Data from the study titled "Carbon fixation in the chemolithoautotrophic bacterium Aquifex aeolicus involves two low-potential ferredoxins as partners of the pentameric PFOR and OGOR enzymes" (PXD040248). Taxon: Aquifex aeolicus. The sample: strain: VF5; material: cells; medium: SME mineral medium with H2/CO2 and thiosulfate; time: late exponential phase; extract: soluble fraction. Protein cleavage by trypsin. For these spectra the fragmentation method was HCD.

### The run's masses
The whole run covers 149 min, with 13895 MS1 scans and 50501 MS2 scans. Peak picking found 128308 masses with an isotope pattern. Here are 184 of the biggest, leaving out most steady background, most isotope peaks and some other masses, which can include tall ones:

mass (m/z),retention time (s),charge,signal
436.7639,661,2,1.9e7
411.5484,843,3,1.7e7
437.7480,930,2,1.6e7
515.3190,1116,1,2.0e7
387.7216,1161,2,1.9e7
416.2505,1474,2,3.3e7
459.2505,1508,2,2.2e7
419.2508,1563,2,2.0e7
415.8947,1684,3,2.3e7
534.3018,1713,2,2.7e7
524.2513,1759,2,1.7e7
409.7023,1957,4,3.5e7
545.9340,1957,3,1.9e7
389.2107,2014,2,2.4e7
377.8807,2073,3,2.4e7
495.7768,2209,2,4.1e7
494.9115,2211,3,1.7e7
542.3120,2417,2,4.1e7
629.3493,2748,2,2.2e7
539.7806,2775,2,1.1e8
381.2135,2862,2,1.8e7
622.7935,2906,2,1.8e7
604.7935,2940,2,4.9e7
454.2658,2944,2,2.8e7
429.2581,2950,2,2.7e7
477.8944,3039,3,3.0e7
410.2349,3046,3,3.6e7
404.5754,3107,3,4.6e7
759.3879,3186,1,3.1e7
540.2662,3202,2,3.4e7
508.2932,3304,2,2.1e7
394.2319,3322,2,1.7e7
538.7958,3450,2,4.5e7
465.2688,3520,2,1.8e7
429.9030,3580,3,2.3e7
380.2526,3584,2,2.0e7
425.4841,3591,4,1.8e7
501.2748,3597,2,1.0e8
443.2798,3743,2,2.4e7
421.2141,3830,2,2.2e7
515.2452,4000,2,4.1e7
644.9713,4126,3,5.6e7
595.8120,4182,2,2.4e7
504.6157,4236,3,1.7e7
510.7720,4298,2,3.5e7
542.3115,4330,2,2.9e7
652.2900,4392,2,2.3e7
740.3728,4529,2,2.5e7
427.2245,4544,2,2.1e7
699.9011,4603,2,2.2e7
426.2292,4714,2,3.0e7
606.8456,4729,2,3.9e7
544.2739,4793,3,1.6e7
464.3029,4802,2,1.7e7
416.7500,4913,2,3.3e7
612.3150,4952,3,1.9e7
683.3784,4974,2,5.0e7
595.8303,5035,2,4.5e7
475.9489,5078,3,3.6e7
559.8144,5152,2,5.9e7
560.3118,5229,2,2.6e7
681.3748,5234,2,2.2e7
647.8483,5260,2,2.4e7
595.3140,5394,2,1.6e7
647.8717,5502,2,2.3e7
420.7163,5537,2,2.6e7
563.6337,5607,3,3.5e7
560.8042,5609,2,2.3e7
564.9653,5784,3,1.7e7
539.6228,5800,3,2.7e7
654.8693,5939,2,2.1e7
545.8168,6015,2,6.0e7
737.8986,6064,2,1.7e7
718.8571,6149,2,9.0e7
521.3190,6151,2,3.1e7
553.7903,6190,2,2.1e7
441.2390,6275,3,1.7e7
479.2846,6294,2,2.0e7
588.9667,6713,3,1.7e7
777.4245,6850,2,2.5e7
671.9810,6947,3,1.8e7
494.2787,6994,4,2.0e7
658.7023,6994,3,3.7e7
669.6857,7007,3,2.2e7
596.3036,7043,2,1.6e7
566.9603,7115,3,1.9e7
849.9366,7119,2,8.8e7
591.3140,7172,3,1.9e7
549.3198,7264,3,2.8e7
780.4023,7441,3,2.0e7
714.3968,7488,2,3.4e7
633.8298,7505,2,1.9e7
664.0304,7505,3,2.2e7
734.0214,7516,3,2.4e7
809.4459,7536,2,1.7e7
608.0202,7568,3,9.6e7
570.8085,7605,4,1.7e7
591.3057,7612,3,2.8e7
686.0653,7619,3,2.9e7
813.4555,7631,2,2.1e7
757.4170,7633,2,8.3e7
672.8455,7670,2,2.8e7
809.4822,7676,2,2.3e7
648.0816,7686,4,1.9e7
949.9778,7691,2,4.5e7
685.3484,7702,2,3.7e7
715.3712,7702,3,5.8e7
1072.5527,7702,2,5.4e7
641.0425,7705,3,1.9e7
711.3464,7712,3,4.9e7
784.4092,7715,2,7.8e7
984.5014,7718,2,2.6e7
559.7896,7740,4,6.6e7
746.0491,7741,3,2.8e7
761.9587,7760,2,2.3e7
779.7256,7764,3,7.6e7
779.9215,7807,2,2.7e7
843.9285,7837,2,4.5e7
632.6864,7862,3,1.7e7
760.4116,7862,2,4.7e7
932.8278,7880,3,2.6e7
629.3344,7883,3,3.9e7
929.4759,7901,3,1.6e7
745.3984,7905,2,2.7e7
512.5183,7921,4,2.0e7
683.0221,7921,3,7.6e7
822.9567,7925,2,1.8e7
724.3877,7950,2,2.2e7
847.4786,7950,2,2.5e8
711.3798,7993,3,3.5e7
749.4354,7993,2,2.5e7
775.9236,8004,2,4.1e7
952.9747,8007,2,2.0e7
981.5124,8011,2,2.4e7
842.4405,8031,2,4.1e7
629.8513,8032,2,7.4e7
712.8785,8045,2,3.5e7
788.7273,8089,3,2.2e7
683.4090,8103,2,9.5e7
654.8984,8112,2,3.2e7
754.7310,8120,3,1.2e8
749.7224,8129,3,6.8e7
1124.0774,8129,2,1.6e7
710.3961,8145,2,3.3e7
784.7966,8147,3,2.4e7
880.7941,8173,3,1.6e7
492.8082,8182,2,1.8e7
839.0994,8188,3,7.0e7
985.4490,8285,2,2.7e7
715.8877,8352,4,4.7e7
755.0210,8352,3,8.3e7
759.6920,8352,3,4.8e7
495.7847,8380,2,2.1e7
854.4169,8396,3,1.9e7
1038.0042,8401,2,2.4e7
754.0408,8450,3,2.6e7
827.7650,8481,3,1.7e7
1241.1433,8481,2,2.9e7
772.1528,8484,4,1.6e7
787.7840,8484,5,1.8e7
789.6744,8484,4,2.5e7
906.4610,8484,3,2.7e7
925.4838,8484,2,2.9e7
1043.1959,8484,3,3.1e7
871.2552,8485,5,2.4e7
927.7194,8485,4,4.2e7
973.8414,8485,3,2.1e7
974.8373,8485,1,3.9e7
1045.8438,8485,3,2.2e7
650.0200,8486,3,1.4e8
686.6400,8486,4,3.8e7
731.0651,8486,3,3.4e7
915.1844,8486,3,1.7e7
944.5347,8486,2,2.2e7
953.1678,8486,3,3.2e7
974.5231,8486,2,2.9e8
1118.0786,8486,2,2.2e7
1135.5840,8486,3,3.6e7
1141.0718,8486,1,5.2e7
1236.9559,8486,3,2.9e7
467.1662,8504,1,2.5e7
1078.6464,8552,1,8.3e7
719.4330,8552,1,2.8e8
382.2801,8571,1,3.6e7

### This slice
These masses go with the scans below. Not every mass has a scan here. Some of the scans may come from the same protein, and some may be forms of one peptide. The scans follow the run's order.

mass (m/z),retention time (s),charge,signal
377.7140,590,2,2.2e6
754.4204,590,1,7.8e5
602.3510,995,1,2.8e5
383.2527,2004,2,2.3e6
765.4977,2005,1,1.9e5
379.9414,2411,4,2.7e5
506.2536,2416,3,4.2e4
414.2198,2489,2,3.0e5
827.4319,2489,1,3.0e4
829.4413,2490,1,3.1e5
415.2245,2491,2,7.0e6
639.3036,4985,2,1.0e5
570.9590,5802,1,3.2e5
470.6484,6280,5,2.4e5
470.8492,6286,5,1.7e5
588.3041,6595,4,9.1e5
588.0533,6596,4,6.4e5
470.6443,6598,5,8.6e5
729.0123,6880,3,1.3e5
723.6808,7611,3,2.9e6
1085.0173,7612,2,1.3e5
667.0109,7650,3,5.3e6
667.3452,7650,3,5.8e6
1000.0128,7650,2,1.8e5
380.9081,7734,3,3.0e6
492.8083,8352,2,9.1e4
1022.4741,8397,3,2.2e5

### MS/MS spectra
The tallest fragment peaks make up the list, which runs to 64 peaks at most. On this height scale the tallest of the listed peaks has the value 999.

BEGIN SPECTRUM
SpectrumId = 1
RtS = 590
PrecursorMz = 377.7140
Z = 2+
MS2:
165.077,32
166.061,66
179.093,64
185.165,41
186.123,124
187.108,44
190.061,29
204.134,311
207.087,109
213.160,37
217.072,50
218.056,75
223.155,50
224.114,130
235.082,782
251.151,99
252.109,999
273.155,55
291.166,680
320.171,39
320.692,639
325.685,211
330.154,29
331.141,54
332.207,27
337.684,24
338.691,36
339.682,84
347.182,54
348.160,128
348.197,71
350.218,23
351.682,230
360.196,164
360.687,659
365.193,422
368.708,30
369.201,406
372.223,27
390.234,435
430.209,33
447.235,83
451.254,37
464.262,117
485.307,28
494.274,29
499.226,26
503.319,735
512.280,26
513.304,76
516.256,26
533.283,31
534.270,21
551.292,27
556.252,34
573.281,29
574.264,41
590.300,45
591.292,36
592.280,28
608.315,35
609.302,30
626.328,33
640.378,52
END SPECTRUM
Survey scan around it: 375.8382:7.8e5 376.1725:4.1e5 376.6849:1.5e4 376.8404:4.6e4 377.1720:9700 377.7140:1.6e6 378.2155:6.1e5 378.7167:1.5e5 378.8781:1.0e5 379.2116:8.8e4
Putative peptide: NHLVSGK (99%)
Source protein: Aconitate hydratase A (aco, O67656)
Assignments: internal-LV-CO = 185.165 | y2-H2O = 186.123 | y2-NH3 = 187.108 | y2 = 204.134 | internal-LV = 213.160 | internal-HL-CO = 223.155 | a2 = 224.114 | b2-NH3 = 235.082 | internal-HL = 251.151 | b2 = 252.109 | y3-H2O = 273.155 | y3 = 291.166 | y6++ = 320.692 | b3-H2O = 347.182 | internal-HLV = 350.218 | b3 = 365.193 | prec-H2O++ = 368.708 | prec-NH3++ = 369.201 | y4-H2O = 372.223 | y4 = 390.234 | b4-NH3 = 447.235 | b4 = 464.262 | y5-H2O = 485.307 | y5 = 503.319 | b5-H2O = 533.283 | b5-NH3 = 534.270 | b5 = 551.292 | b6-H2O = 590.300 | b6-NH3 = 591.292 | b6 = 608.315 | y6 = 640.378

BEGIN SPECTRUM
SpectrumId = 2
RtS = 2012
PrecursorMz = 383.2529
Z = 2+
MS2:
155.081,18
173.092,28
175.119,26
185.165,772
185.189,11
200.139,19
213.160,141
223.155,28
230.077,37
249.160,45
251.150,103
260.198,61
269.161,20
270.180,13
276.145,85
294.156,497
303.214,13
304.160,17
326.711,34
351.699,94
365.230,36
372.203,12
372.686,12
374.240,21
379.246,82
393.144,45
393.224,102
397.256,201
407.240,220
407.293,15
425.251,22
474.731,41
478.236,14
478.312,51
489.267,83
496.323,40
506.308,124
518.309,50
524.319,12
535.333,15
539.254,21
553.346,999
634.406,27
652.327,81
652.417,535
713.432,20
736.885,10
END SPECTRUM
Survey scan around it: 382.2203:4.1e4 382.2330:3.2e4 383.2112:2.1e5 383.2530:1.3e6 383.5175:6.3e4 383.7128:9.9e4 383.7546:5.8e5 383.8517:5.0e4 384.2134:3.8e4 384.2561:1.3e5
Putative peptide: IVGVHLK (99%)
Source protein: Aconitate hydratase A (aco, O67656)
Assignments: a2 = 185.165 | b2 = 213.160 | internal-HL-CO = 223.155 | internal-HL = 251.150 | y2 = 260.198 | b3 = 270.180 | internal-GVH = 294.156 | y6++ = 326.711 | y3-H2O = 379.246 | internal-VGVH = 393.224 | y3 = 397.256 | internal-GVHL = 407.240 | y4-H2O = 478.312 | y4 = 496.323 | b5 = 506.308 | y5 = 553.346 | y6 = 652.417

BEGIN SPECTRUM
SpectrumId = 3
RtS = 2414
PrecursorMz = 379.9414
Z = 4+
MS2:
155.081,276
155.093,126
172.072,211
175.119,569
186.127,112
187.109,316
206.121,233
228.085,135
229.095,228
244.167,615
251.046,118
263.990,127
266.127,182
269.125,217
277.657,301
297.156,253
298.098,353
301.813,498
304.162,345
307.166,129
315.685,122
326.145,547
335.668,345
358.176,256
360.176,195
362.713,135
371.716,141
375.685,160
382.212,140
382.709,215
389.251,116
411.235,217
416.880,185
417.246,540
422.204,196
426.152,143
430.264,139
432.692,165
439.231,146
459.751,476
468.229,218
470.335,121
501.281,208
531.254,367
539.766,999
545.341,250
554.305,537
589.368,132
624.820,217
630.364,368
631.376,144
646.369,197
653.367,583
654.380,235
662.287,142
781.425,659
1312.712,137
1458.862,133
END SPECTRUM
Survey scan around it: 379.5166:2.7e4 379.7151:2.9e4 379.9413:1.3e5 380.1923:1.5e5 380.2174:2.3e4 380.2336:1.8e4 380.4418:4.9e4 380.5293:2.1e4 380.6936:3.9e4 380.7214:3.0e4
Putative peptide: PGNGIC(cam)HQVHLER (99%)
Source protein: Aconitate hydratase A (aco, O67656)
Assignments: b2 = 155.081 | internal-GN = 172.072 | y1 = 175.119 | internal-GNG = 229.095 | internal-HQ = 266.127 | b3 = 269.125 | y4++ = 277.657 | internal-C(cam)H = 298.098 | y2 = 304.162 | b4 = 326.145 | y8+++ = 360.176 | prec-NH3++++ = 375.685 | y6-H2O++ = 382.212 | y6-NH3++ = 382.709 | a5 = 411.235 | y10+++ = 416.880 | y3 = 417.246 | b5-NH3 = 422.204 | internal-C(cam)HQ = 426.152 | b8++ = 432.692 | b5 = 439.231 | y7++ = 459.751 | y8-NH3++ = 531.254 | y8++ = 539.766 | y4 = 554.305 | y10++ = 624.820 | y5 = 653.367 | y6 = 781.425

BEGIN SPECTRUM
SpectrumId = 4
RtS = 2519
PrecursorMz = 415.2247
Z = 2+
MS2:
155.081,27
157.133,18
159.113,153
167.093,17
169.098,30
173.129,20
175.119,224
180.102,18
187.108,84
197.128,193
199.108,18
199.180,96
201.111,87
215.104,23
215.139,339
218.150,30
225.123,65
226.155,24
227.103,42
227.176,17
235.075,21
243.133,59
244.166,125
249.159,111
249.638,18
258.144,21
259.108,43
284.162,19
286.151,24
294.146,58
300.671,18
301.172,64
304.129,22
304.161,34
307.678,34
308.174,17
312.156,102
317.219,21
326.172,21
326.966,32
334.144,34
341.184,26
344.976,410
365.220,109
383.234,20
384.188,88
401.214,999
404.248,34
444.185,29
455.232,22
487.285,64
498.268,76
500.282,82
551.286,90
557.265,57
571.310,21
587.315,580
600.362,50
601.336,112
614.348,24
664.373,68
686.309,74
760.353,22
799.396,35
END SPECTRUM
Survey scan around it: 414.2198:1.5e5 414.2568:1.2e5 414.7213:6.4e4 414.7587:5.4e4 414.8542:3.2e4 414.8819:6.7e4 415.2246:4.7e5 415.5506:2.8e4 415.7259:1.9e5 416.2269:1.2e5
Putative peptide: ELSVPER (99%)
Source protein: Aconitate hydratase A (aco, O67656)
Assignments: internal-SV-CO = 159.113 | internal-SV-H2O = 169.098 | y1 = 175.119 | internal-SV = 187.108 | internal-VP = 197.128 | internal-PE-CO = 199.108 | a2 = 215.139 | b2-H2O = 225.123 | internal-PE = 227.103 | b2 = 243.133 | internal-SVP = 284.162 | y2-H2O = 286.151 | y2 = 304.161 | b3-H2O = 312.156 | internal-VPE = 326.172 | y3-NH3 = 384.188 | y3 = 401.214 | y4 = 500.282 | y5 = 587.315
Likely co-fragmented peptide: YLM(ox)SVAK [z=2] - y2 = 218.150 | y3 = 317.219 | y4 = 404.248 | y5 = 551.286 | y6 = 664.373

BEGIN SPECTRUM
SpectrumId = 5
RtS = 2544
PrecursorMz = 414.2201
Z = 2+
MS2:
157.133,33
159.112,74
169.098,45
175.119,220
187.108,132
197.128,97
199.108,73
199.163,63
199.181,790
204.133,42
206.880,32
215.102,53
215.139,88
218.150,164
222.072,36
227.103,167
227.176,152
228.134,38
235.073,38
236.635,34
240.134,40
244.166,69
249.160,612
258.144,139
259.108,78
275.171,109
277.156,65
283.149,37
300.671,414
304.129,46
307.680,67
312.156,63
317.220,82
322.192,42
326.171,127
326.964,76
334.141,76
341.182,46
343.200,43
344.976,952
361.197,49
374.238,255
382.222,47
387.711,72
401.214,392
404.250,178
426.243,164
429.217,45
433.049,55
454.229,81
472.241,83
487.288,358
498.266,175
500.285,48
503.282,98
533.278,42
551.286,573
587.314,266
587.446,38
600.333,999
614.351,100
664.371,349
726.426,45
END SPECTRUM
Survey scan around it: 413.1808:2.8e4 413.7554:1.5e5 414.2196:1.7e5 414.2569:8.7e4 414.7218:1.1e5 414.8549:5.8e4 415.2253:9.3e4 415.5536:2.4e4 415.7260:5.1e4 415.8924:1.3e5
Putative peptide: YLM(ox)SVAK (99%)
Source protein: Aconitate hydratase A (aco, O67656)
Assignments: y2 = 218.150 | internal-SVA-H2O = 240.134 | a2 = 249.160 | internal-SVA = 258.144 | b2 = 277.156 | y3 = 317.220 | prec-CH4SO++ = 382.222 | y4 = 404.250 | y5-CH4SO = 487.288 | y5-H2O = 533.278 | y5 = 551.286 | y6 = 664.371

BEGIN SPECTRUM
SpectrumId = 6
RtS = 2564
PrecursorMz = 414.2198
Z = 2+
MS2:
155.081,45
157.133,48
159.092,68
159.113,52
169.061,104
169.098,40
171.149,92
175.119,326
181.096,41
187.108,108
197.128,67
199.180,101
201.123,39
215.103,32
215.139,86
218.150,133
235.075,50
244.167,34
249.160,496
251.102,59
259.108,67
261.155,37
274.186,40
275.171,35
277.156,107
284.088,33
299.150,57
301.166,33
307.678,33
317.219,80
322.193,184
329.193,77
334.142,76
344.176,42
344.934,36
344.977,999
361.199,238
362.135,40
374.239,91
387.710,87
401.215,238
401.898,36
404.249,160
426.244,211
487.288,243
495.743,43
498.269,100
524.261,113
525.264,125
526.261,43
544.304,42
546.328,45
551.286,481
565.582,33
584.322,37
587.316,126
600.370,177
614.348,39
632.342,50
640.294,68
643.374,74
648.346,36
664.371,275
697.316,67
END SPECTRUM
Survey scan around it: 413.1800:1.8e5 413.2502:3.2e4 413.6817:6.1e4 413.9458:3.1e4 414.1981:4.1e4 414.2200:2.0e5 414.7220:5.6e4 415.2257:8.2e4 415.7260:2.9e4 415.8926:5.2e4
Same precursor as scan 5 and at about the same time. The peaks in common include scan 5's b2, y2, y3, y4, y5 and y6.
Putative peptide: YLM(ox)SVAK (99%)
Source protein: Aconitate hydratase A (aco, O67656)
Assignments: y2-NH3 = 201.123 | y2 = 218.150 | a2 = 249.160 | b2 = 277.156 | y3 = 317.219 | internal-M(ox)SV = 334.142 | y4 = 404.249 | y5-CH4SO = 487.288 | y5 = 551.286 | y6-CH4SO = 600.370 | y6 = 664.371

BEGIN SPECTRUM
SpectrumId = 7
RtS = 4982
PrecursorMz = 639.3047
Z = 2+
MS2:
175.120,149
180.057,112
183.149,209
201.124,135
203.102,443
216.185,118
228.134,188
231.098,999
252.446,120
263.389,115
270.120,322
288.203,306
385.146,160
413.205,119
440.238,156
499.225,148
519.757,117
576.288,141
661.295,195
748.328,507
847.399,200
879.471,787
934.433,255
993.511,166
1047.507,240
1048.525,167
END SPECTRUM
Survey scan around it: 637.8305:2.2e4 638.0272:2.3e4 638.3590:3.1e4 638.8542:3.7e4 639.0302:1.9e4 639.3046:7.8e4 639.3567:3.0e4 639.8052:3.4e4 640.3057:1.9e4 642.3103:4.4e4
Putative peptide: TELSVSYIDHN (99%)
Source protein: Aconitate hydratase A (aco, O67656)
Assignments: internal-LS = 201.124 | a2 = 203.102 | b2 = 231.098 | y2 = 270.120 | y3 = 385.146 | b4-H2O = 413.205 | y5 = 661.295 | y6 = 748.328 | y7 = 847.399 | y8 = 934.433 | y9 = 1047.507

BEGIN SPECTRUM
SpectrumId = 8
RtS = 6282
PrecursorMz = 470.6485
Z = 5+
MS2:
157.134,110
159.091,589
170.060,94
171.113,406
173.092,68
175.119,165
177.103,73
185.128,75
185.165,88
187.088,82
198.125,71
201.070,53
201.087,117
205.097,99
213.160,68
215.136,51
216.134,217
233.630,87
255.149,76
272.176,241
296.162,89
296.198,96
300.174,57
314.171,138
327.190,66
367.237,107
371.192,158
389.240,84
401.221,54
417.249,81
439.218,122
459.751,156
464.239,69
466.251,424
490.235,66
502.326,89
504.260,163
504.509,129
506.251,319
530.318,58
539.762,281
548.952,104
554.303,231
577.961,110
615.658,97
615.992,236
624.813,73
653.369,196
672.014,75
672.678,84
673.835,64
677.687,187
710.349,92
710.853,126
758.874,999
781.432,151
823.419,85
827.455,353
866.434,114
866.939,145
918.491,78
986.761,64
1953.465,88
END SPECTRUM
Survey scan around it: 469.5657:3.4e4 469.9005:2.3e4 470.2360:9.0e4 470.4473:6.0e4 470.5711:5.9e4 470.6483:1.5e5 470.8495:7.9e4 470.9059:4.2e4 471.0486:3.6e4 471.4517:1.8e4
Putative peptide: FGIWLSKPGNGIC(cam)HQVHLER isolated at M+1 (99%)
Source protein: Aconitate hydratase A (aco, O67656)
Assignments: imm. W = 159.091 | internal-GI = 171.113 | y1 = 175.119 | a2 = 177.103 | b2-H2O = 187.088 | internal-SK-H2O = 198.125 | b2 = 205.097 | internal-SK = 216.134 | b3-H2O = 300.174 | y5++ = 327.190 | y3 = 417.249 | y7++ = 459.751 | b4 = 504.260 | y13+++ = 506.251 | y8++ = 539.762 | y14+++ = 548.952 | y4 = 554.303 | y15+++ = 577.961 | y16+++ = 615.658 | y16+++ isotope = 615.992 | y10++ = 624.813 | y5 = 653.369 | y17+++ = 677.687 | y12++ = 710.349 | y12++ isotope = 710.853 | y13++ = 758.874 | y6 = 781.432 | y15++ = 866.434 | y15++ isotope = 866.939 | y7 = 918.491

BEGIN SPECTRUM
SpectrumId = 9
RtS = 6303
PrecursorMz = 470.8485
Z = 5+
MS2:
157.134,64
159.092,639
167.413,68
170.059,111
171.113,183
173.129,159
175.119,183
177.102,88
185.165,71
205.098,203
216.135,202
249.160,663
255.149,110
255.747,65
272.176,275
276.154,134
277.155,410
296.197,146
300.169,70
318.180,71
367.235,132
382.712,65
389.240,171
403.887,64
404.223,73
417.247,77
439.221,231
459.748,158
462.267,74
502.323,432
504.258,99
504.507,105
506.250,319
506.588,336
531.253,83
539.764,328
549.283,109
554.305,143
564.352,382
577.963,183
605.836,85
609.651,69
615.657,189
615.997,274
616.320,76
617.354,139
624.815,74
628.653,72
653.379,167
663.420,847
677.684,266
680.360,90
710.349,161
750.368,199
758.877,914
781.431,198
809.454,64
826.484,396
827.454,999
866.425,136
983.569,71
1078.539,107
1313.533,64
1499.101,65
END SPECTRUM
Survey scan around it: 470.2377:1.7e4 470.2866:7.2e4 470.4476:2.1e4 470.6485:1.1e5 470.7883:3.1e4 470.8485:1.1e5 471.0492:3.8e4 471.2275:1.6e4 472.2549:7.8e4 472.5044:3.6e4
Putative peptide: FGIWLSKPGNGIC(cam)HQVHLER isolated at M+2 (99%)
Source protein: Aconitate hydratase A (aco, O67656)
Assignments: imm. W = 159.092 | y1 = 175.119 | a2 = 177.102 | b2 = 205.098 | b3-H2O = 300.169 | b3 = 318.180 | y6-NH3++ = 382.712 | y3 = 417.247 | y7++ = 459.748 | b4 = 504.258 | y13+++ = 506.250 | y13+++ isotope = 506.588 | y8-NH3++ = 531.253 | y8++ = 539.764 | y4 = 554.305 | y15+++ = 577.963 | y16+++ = 615.657 | y16+++ isotope = 615.997 | y10++ = 624.815 | y5 = 653.379 | y17+++ = 677.684 | y12++ = 710.349 | y13-NH3++ = 750.368 | y13++ = 758.877 | y6 = 781.431

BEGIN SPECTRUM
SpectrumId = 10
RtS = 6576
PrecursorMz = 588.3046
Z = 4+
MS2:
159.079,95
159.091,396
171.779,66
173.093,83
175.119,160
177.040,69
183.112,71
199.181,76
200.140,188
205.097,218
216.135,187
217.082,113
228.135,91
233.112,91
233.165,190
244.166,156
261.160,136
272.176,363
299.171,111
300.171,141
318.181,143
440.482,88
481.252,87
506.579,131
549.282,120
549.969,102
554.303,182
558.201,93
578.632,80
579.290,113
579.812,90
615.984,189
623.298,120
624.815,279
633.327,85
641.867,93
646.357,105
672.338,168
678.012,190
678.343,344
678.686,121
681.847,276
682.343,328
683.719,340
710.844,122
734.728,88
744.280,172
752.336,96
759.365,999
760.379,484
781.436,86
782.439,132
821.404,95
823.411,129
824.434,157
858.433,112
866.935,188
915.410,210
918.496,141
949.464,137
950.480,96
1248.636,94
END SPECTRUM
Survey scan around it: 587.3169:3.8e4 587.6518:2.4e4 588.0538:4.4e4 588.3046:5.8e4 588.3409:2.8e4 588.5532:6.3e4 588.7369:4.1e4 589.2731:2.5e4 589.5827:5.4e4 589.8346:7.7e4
Putative peptide: FGIWLSKPGN(deam)GIC(cam)HQVHLER isolated at M+1 (85%)
Source protein: Aconitate hydratase A (aco, O67656)
Assignments: imm. W = 159.091 | y1 = 175.119 | internal-QV-CO = 200.140 | b2 = 205.097 | internal-SK = 216.135 | internal-QV = 228.135 | b3-H2O = 300.171 | b3 = 318.181 | y13+++ = 506.579 | y14+++ = 549.282 | y4 = 554.303 | b11++ = 579.812 | y16+++ = 615.984 | y10++ = 624.815 | y17+++ = 678.012 | y17+++ isotope = 678.343 | y11++ = 682.343 | y12++ = 710.844 | y13++ = 759.365 | y6 = 781.436 | y6 isotope = 782.439 | y14++ = 823.411 | y15-NH3++ = 858.433 | y15++ = 866.935 | y7 = 918.496 | y10 = 1248.636

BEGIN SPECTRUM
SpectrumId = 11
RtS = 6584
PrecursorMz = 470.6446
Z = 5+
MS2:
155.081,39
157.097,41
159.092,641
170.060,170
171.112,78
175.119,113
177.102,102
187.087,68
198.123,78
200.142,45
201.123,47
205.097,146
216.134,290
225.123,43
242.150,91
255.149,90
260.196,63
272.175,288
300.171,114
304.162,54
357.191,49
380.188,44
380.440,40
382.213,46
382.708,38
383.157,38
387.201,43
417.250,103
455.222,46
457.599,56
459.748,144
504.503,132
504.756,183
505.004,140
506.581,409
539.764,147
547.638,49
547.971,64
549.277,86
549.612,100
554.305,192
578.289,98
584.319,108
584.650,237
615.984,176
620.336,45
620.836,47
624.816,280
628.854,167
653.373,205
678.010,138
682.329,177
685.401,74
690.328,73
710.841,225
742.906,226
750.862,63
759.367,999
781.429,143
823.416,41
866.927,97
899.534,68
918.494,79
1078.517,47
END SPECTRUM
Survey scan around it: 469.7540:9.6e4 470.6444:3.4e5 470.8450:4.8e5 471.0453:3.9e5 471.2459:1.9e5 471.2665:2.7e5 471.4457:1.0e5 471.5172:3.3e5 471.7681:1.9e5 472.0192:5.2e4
Relative to scan 3, the neutral mass is about 832.45 Da heavier. The peaks in common include scan 3's y2, y3, y4, y5, y6, y7++, y8++ and y10++.
Putative peptide: FGIWLSKPGN(deam)GIC(cam)HQVHLER (99%)
Source protein: Aconitate hydratase A (aco, O67656)
Assignments: internal-PG = 155.081 | imm. W = 159.092 | internal-GI = 171.112 | y1 = 175.119 | a2 = 177.102 | b2-H2O = 187.087 | internal-SK-H2O = 198.123 | internal-LS = 201.123 | b2 = 205.097 | internal-SK = 216.134 | b3-H2O = 300.171 | y2 = 304.162 | internal-GIW = 357.191 | y6-H2O++ = 382.213 | y6-NH3++ = 382.708 | internal-WLS = 387.201 | y3 = 417.250 | y11+++ = 455.222 | y7++ = 459.748 | y13+++ = 506.581 | y8++ = 539.764 | y14+++ = 549.277 | y14+++ isotope = 549.612 | y4 = 554.305 | y15+++ = 578.289 | y16+++ = 615.984 | y10++ = 624.816 | y5 = 653.373 | y17+++ = 678.010 | y11++ = 682.329 | y12++ = 710.841 | y13++ = 759.367 | y6 = 781.429 | y14++ = 823.416 | y15++ = 866.927 | y7 = 918.494 | y8 = 1078.517

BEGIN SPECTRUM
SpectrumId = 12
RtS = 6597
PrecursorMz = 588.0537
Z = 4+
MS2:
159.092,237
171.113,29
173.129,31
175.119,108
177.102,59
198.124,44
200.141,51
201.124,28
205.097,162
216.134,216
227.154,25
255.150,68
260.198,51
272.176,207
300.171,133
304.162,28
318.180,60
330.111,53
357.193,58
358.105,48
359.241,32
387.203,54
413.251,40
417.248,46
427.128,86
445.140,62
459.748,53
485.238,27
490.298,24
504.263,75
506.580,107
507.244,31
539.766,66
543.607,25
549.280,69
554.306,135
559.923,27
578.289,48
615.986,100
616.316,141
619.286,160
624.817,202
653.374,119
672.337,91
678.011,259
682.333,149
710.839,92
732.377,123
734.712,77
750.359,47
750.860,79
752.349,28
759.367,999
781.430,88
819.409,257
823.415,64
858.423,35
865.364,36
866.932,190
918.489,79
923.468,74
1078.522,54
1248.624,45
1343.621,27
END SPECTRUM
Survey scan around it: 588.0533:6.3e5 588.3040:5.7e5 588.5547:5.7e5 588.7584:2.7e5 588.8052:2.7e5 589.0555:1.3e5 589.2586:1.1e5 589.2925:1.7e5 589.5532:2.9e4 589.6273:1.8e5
Same neutral mass as scan 11, at another charge and at about the same time. Shared peaks include scan 11's y13++, y13+++, y14++, y14+++, y15++, y15+++, y16+++ and y17+++.
Putative peptide: FGIWLSKPGN(deam)GIC(cam)HQVHLER (99%)
Source protein: Aconitate hydratase A (aco, O67656)
Assignments: imm. W = 159.092 | internal-GI = 171.113 | internal-LS-CO = 173.129 | y1 = 175.119 | a2 = 177.102 | internal-SK-H2O = 198.124 | internal-LS = 201.124 | b2 = 205.097 | internal-SK = 216.134 | b3-H2O = 300.171 | y2 = 304.162 | b3 = 318.180 | internal-GIW = 357.193 | internal-WLS = 387.203 | y3 = 417.248 | y7++ = 459.748 | b4 = 504.263 | y13+++ = 506.580 | y8++ = 539.766 | y14+++ = 549.280 | y4 = 554.306 | y15+++ = 578.289 | y16+++ = 615.986 | y16+++ isotope = 616.316 | y10++ = 624.817 | y5 = 653.374 | y17+++ = 678.011 | y11++ = 682.333 | y12++ = 710.839 | y19+++ = 734.712 | y13-H2O++ = 750.359 | y13-NH3++ = 750.860 | y13++ = 759.367 | y6 = 781.430 | y14++ = 823.415 | y15-NH3++ = 858.423 | y15++ = 866.932 | y7 = 918.489 | y16++ = 923.468 | y8 = 1078.522 | y10 = 1248.624

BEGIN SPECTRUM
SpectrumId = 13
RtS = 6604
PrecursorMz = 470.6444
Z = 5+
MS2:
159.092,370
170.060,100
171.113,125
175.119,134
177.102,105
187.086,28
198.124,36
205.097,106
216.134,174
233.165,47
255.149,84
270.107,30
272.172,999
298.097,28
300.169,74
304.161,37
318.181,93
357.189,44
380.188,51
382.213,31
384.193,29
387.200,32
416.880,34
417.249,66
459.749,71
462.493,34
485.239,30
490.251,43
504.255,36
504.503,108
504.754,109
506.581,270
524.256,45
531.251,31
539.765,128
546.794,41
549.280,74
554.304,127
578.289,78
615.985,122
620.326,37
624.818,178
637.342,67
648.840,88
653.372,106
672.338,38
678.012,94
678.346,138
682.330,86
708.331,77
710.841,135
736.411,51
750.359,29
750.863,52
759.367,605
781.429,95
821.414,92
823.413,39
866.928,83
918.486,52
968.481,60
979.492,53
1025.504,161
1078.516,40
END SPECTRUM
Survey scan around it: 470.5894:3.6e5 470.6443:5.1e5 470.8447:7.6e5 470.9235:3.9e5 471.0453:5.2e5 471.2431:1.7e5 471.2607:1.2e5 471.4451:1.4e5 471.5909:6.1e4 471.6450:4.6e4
Same neutral mass as scan 12, in a different charge state and at about the same time. Shared peaks include scan 12's y13++, y13+++, y14++, y14+++, y15++, y15+++, y16+++ and y17+++.
Putative peptide: FGIWLSKPGN(deam)GIC(cam)HQVHLER (99%)
Source protein: Aconitate hydratase A (aco, O67656)
Assignments: imm. W = 159.092 | internal-GI = 171.113 | y1 = 175.119 | a2 = 177.102 | b2-H2O = 187.086 | internal-SK-H2O = 198.124 | b2 = 205.097 | internal-SK = 216.134 | internal-PGN(deam) = 270.107 | internal-C(cam)H = 298.097 | b3-H2O = 300.169 | y2 = 304.161 | b3 = 318.181 | y6-H2O++ = 382.213 | internal-WLS = 387.200 | y10+++ = 416.880 | y3 = 417.249 | y7++ = 459.749 | b4 = 504.255 | y13+++ = 506.581 | y8-NH3++ = 531.251 | y8++ = 539.765 | y14+++ = 549.280 | y4 = 554.304 | y15+++ = 578.289 | y16+++ = 615.985 | y10++ = 624.818 | y5 = 653.372 | y17+++ = 678.012 | y17+++ isotope = 678.346 | y11++ = 682.330 | y12++ = 710.841 | y13-H2O++ = 750.359 | y13-H2O++ isotope = 750.863 | y13++ = 759.367 | y6 = 781.429 | y14++ = 823.413 | y15++ = 866.928 | y7 = 918.486 | y8 = 1078.516

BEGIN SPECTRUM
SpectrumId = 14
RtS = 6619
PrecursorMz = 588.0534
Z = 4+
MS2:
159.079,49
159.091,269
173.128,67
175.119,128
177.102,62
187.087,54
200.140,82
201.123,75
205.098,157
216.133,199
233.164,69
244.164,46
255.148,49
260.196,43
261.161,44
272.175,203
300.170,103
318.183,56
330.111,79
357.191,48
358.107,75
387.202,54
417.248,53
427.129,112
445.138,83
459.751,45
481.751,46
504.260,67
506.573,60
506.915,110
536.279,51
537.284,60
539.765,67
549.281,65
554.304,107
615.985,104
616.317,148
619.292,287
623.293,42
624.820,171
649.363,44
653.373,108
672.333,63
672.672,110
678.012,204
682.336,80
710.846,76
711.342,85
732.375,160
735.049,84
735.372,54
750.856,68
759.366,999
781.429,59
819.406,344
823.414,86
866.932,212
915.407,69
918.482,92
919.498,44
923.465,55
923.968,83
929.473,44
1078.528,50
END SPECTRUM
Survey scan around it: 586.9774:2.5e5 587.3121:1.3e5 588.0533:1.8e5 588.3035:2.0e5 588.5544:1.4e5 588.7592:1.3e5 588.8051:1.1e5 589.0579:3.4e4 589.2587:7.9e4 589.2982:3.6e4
Same neutral mass as scan 13, at another charge and at about the same time. The peaks in common include scan 13's y12++, y13++, y13+++, y14++, y14+++, y15++, y16+++ and y17+++.
Putative peptide: FGIWLSKPGN(deam)GIC(cam)HQVHLER (98%)
Source protein: Aconitate hydratase A (aco, O67656)
Assignments: imm. W = 159.091 | internal-LS-CO = 173.128 | y1 = 175.119 | a2 = 177.102 | b2-H2O = 187.087 | internal-LS = 201.123 | b2 = 205.098 | internal-SK = 216.133 | b3-H2O = 300.170 | b3 = 318.183 | internal-GIW = 357.191 | internal-WLS = 387.202 | y3 = 417.248 | y7++ = 459.751 | b4 = 504.260 | y13+++ = 506.573 | y4-NH3 = 537.284 | y8++ = 539.765 | y14+++ = 549.281 | y4 = 554.304 | y16+++ = 615.985 | y16+++ isotope = 616.317 | y10++ = 624.820 | y5 = 653.373 | y17+++ = 678.012 | y11++ = 682.336 | y12++ = 710.846 | y12++ isotope = 711.342 | y13-NH3++ = 750.856 | y13++ = 759.366 | y6 = 781.429 | y14++ = 823.414 | y15++ = 866.932 | y7 = 918.482 | y16++ = 923.465 | y16++ isotope = 923.968 | y8 = 1078.528

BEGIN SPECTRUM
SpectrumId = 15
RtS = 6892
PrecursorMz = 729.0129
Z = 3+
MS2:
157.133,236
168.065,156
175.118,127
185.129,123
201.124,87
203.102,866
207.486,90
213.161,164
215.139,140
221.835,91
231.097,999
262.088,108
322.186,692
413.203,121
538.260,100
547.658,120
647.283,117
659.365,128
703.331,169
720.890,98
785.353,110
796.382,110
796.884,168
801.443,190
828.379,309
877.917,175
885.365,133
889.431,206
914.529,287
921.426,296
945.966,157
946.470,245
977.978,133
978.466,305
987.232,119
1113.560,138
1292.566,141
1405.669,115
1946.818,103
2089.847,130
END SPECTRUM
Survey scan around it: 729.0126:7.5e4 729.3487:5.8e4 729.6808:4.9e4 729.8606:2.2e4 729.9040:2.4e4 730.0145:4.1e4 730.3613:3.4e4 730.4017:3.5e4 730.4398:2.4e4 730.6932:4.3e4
Putative peptide: TELSVSYIDHNM(ox)LQTDFR (99%)
Source protein: Aconitate hydratase A (aco, O67656)
Assignments: y1 = 175.118 | internal-LS = 201.124 | a2 = 203.102 | b2 = 231.097 | internal-NM(ox) = 262.088 | y2 = 322.186 | b4-H2O = 413.203 | y4 = 538.260 | y11++ = 703.331 | y13-CH4SO++ = 796.382 | y13-CH4SO++ isotope = 796.884 | y13++ = 828.379 | y14++ = 877.917 | y15-CH4SO++ = 889.431 | y15++ = 921.426 | y16-CH4SO++ = 945.966 | y16-CH4SO++ isotope = 946.470 | y16++ = 977.978 | y10 = 1292.566 | y11 = 1405.669

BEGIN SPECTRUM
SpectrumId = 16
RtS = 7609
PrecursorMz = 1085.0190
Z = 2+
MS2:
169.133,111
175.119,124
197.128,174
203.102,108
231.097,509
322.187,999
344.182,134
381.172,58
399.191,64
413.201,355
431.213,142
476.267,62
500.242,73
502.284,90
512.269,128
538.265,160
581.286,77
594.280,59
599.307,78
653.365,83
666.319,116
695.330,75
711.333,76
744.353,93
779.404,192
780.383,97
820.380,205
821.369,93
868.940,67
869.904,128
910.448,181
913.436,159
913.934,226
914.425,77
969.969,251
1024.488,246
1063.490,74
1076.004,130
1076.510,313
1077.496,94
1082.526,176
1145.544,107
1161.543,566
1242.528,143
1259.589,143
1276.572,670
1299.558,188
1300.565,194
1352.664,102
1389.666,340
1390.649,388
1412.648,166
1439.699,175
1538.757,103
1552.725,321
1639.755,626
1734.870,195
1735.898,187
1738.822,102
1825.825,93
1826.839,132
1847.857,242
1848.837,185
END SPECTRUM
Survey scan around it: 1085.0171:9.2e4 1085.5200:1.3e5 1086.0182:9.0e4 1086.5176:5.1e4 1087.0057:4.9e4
Relative to scan 15, this peptide measures about 15.99 Da lighter. The peaks in common include scan 15's b2, y1, y2 and y4. Moved by the same mass, divided by the ion's charge: scan 15's y10 to 1276.572, y11 to 1389.666, y11++ to 695.330, y13++ to 820.380, y14++ to 869.904.
Putative peptide: TELSVSYIDHNMLQTDFR (99%)
Source protein: Aconitate hydratase A (aco, O67656)
Assignments: y1 = 175.119 | a2 = 203.102 | b2 = 231.097 | y2 = 322.187 | b3 = 344.182 | b4-H2O = 413.201 | b4 = 431.213 | b5-H2O = 512.269 | y4 = 538.265 | y9++ = 581.286 | b6-H2O = 599.307 | y5 = 666.319 | y11++ = 695.330 | y6 = 779.404 | b7 = 780.383 | y13++ = 820.380 | y14++ = 869.904 | y7 = 910.448 | y15++ = 913.436 | y15++ isotope = 913.934 | y16++ = 969.969 | y8 = 1024.488 | prec-H2O++ = 1076.004 | prec-NH3++ = 1076.510 | b10 = 1145.544 | y9 = 1161.543 | b11 = 1259.589 | y10 = 1276.572 | y11 = 1389.666 | b12 = 1390.649 | y12 = 1552.725 | y13 = 1639.755 | y14 = 1738.822 | y15 = 1825.825 | y15 isotope = 1826.839 | b16 = 1847.857

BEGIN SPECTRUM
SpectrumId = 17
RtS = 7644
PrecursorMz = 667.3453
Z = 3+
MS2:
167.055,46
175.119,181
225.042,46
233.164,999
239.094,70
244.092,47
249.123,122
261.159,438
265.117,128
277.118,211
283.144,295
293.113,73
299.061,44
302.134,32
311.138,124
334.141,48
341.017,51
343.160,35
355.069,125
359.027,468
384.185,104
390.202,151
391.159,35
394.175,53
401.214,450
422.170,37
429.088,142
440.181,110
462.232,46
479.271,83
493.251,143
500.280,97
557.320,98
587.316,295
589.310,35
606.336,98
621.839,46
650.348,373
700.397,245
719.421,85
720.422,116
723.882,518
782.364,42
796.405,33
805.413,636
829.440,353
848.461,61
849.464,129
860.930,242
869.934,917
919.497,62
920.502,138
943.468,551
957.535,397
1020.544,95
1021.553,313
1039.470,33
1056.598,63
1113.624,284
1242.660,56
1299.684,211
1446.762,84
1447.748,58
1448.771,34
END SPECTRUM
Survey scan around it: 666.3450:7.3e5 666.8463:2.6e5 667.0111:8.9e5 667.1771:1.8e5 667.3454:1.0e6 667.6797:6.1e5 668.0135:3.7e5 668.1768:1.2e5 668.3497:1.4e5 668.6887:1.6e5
Putative peptide: IFEYFGEGVKELSVPER isolated at M+1 (99%)
Source protein: Aconitate hydratase A (aco, O67656)
Assignments: y1 = 175.119 | a2 = 233.164 | internal-GEG = 244.092 | internal-FE-CO = 249.123 | b2 = 261.159 | internal-EY-CO = 265.117 | internal-FE = 277.118 | internal-YF-CO = 283.144 | internal-EY = 293.113 | internal-YF = 311.138 | internal-FGE = 334.141 | internal-GEGV = 343.160 | y3-NH3 = 384.185 | b3 = 390.202 | internal-FGEG = 391.159 | y3 = 401.214 | internal-FEY-H2O = 422.170 | internal-FEY = 440.181 | y8++ = 479.271 | y4 = 500.280 | y10++ = 557.320 | y5 = 587.316 | y11++ = 621.839 | y12++ = 650.348 | y6 = 700.397 | y13++ = 723.882 | y14-H2O++ = 796.405 | y14++ = 805.413 | y7 = 829.440 | y15-H2O++ = 860.930 | y15++ = 869.934 | y16++ = 943.468 | y8 = 957.535 | y9 = 1056.598 | y10 = 1113.624 | y11 = 1242.660 | y12 = 1299.684 | y13 = 1446.762

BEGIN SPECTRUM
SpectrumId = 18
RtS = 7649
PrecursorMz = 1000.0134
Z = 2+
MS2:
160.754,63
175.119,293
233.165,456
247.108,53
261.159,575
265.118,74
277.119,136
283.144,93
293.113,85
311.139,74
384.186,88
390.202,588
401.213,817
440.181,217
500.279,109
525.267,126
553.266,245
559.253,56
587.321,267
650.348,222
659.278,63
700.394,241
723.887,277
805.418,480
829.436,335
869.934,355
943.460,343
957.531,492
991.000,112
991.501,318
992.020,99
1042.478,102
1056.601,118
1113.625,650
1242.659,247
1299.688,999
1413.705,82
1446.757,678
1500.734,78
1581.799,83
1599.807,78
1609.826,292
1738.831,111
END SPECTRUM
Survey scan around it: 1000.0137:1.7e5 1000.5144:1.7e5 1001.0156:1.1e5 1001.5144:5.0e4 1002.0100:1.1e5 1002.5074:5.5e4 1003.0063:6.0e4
Against scan 4, the neutral mass is about 1169.58 Da heavier. Recurring here: scan 4's y1, y3, y4 and y5.
Putative peptide: IFEYFGEGVKELSVPER (99%)
Source protein: Aconitate hydratase A (aco, O67656)
Assignments: y1 = 175.119 | a2 = 233.165 | b2 = 261.159 | internal-EY-CO = 265.118 | internal-FE = 277.119 | internal-YF-CO = 283.144 | internal-EY = 293.113 | internal-YF = 311.139 | y3-NH3 = 384.186 | b3 = 390.202 | y3 = 401.213 | internal-FEY = 440.181 | y4 = 500.279 | a4 = 525.267 | b4 = 553.266 | y5 = 587.321 | y12++ = 650.348 | y6 = 700.394 | y13++ = 723.887 | y14++ = 805.418 | y7 = 829.436 | y15++ = 869.934 | y16++ = 943.460 | y8 = 957.531 | prec-H2O++ = 991.000 | prec-NH3++ = 991.501 | b9 = 1042.478 | y9 = 1056.601 | y10 = 1113.625 | y11 = 1242.659 | y12 = 1299.688 | y13 = 1446.757 | b14-NH3 = 1581.799 | y14 = 1609.826 | y15 = 1738.831

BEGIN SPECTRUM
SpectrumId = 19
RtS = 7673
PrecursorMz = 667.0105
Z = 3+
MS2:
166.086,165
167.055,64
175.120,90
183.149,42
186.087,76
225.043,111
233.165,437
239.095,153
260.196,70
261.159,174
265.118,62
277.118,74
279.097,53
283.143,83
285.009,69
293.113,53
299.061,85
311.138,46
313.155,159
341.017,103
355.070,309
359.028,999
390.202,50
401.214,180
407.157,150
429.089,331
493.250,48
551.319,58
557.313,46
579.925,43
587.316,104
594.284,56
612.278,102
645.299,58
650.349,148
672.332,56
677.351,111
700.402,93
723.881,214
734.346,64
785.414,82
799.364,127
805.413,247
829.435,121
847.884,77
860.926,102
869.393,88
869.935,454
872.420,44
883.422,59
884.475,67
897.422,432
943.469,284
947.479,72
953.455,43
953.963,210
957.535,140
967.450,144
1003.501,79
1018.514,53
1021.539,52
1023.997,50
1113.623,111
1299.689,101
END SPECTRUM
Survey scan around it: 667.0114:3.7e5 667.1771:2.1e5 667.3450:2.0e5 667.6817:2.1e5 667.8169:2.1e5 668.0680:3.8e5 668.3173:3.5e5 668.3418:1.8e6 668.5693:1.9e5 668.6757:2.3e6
The same neutral mass as scan 18, at another charge and at about the same time. Shared peaks include scan 18's y8, y10, y12, y12++, y13++, y14++, y15++ and y16++.
Putative peptide: IFEYFGEGVKELSVPER (99%)
Source protein: Aconitate hydratase A (aco, O67656)
Assignments: y1 = 175.120 | a2 = 233.165 | b2 = 261.159 | b3 = 390.202 | y3 = 401.214 | y10++ = 557.313 | y5 = 587.316 | y12++ = 650.349 | y6 = 700.402 | y13++ = 723.881 | y14++ = 805.413 | y7 = 829.435 | y15-H2O++ = 860.926 | y15++ = 869.935 | y16++ = 943.469 | y8 = 957.535 | y10 = 1113.623 | y12 = 1299.689

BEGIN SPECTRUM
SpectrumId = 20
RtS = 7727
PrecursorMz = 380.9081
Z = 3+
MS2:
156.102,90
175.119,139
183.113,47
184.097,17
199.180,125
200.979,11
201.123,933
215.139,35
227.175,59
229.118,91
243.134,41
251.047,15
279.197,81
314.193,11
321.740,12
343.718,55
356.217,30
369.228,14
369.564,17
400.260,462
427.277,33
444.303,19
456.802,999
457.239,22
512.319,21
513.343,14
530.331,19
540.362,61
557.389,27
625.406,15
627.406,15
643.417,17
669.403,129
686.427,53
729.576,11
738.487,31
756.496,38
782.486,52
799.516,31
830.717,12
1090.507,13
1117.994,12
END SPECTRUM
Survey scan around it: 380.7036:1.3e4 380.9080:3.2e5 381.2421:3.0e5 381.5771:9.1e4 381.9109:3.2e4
Putative peptide: DIILELLRR (99%)
Source protein: Aconitate hydratase A (aco, O67656)
Assignments: y1 = 175.119 | internal-II-CO = 199.180 | a2 = 201.123 | internal-LE-CO = 215.139 | internal-II = 227.175 | b2 = 229.118 | internal-LE = 243.134 | y4++ = 279.197 | y2-NH3 = 314.193 | y5++ = 343.718 | internal-ILE = 356.217 | y6++ = 400.260 | y3-NH3 = 427.277 | y3 = 444.303 | y7++ = 456.802 | internal-ELLR = 512.319 | y8++ = 513.343 | y4-NH3 = 540.362 | y4 = 557.389 | y5-NH3 = 669.403 | y5 = 686.427 | y6-NH3 = 782.486 | y6 = 799.516

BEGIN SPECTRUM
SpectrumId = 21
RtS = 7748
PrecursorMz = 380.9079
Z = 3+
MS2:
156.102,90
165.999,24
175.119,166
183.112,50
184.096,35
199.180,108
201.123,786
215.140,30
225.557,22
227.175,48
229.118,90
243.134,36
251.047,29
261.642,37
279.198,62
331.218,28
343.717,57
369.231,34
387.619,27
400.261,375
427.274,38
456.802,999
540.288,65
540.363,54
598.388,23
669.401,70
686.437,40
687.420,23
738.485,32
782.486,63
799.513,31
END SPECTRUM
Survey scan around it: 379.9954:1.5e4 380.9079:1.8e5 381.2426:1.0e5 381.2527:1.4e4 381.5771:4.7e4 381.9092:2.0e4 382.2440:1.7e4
The same precursor as scan 20 and at about the same time. Recurring here: scan 20's b2, y1, y4++, y5, y5++, y6, y6++ and y7++.
Putative peptide: DIILELLRR (99%)
Source protein: Aconitate hydratase A (aco, O67656)
Assignments: y1 = 175.119 | internal-II-CO = 199.180 | a2 = 201.123 | internal-LE-CO = 215.140 | internal-II = 227.175 | b2 = 229.118 | internal-LE = 243.134 | y4++ = 279.198 | y2 = 331.218 | y5++ = 343.717 | y6++ = 400.261 | y3-NH3 = 427.274 | y7++ = 456.802 | y4-NH3 = 540.363 | y5-NH3 = 669.401 | y5 = 686.437 | y6-NH3 = 782.486 | y6 = 799.513

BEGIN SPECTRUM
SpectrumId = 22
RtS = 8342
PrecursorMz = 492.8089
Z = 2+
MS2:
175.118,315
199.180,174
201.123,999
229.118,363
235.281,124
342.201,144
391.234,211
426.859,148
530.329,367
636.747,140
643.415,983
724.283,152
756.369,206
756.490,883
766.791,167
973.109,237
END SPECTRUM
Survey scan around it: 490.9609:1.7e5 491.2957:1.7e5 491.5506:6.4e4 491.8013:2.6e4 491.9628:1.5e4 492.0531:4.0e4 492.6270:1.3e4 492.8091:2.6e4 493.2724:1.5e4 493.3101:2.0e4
Relative to scan 21, the neutral mass is about 156.10 Da lighter. Recurring here: that scan's b2 and y1. Shifted by that mass: scan 21's y5 to 530.329 (y4 here), y6 to 643.415 (y5 here).
Putative peptide: DIILELLR (99%)
Source protein: Aconitate hydratase A (aco, O67656)
Assignments: y1 = 175.118 | a2 = 201.123 | b2 = 229.118 | b3 = 342.201 | y4 = 530.329 | y5 = 643.415 | y6 = 756.490

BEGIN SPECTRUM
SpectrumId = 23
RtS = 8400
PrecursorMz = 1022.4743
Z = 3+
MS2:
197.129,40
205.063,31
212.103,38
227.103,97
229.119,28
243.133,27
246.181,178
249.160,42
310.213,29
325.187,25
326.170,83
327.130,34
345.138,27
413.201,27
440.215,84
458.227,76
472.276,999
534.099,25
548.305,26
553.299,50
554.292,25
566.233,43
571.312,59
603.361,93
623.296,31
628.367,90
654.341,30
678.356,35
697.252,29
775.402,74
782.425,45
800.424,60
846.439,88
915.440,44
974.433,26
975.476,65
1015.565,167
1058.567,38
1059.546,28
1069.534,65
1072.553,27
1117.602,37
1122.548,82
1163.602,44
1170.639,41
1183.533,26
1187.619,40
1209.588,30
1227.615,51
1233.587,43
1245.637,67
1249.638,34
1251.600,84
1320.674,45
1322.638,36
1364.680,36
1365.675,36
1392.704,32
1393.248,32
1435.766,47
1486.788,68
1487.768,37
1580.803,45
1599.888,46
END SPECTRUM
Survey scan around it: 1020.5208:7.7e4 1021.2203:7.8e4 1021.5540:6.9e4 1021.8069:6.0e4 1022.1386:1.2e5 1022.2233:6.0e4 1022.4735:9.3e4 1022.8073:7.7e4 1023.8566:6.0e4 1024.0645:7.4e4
Putative peptide: IDQTLTQDATGTMC(cam)YLEFEAM(ox)GVPEVK isolated at M+2 (99%)
Source protein: Aconitate hydratase A (aco, O67656)
Assignments: internal-VP = 197.129 | internal-M(ox)G = 205.063 | internal-PE = 227.103 | b2 = 229.119 | internal-LE = 243.133 | y2 = 246.181 | internal-VPE = 326.170 | internal-DQT-H2O = 327.130 | internal-DQT = 345.138 | b4-H2O = 440.215 | b4 = 458.227 | y4 = 472.276 | b5-H2O = 553.299 | b5 = 571.312 | y6 = 628.367 | b6-H2O = 654.341 | y7 = 775.402 | b7 = 800.424 | y8 = 846.439 | b8 = 915.440 | y9 = 975.476 | y10 = 1122.548 | y11-H2O = 1233.587 | y11 = 1251.600 | y12 = 1364.680 | y12 isotope = 1365.675

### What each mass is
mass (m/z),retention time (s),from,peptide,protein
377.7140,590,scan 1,NHLVSGK,aco
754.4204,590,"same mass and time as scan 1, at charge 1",NHLVSGK,aco
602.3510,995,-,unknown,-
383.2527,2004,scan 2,IVGVHLK,aco
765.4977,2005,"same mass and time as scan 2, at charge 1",IVGVHLK,aco
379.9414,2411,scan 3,PGNGIC(cam)HQVHLER,aco
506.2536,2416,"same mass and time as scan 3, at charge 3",PGNGIC(cam)HQVHLER,aco
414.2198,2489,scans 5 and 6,YLM(ox)SVAK,aco
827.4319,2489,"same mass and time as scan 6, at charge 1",YLM(ox)SVAK,aco
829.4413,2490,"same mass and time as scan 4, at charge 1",ELSVPER,aco
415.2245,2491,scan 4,ELSVPER,aco
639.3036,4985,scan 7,TELSVSYIDHN,aco
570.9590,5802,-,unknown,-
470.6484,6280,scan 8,FGIWLSKPGNGIC(cam)HQVHLER isolated at M+1,aco
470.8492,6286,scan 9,FGIWLSKPGNGIC(cam)HQVHLER isolated at M+2,aco
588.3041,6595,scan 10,FGIWLSKPGN(deam)GIC(cam)HQVHLER isolated at M+1,aco
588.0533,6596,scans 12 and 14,FGIWLSKPGN(deam)GIC(cam)HQVHLER,aco
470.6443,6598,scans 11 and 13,FGIWLSKPGN(deam)GIC(cam)HQVHLER,aco
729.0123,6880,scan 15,TELSVSYIDHNM(ox)LQTDFR,aco
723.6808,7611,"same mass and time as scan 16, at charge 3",TELSVSYIDHNMLQTDFR,aco
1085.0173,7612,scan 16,TELSVSYIDHNMLQTDFR,aco
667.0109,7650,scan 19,IFEYFGEGVKELSVPER,aco
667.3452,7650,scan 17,IFEYFGEGVKELSVPER isolated at M+1,aco
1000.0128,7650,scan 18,IFEYFGEGVKELSVPER,aco
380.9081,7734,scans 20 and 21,DIILELLRR,aco
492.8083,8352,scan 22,DIILELLR,aco
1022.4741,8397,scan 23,IDQTLTQDATGTMC(cam)YLEFEAM(ox)GVPEVK isolated at M+2,aco

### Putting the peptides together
- Scans 1, 2, 3, 4, 5, 6, 7, 8, 9, 10, 11, 12, 13, 14, 15, 16, 17, 18, 19, 20, 21, 22 and 23: 12 peptides of Aconitate hydratase A (aco, O67656). These scans cover residues 13-19, 30-74, 81-87, 89-108, 157-163, 174-182 and 192-208 of its 659 residues.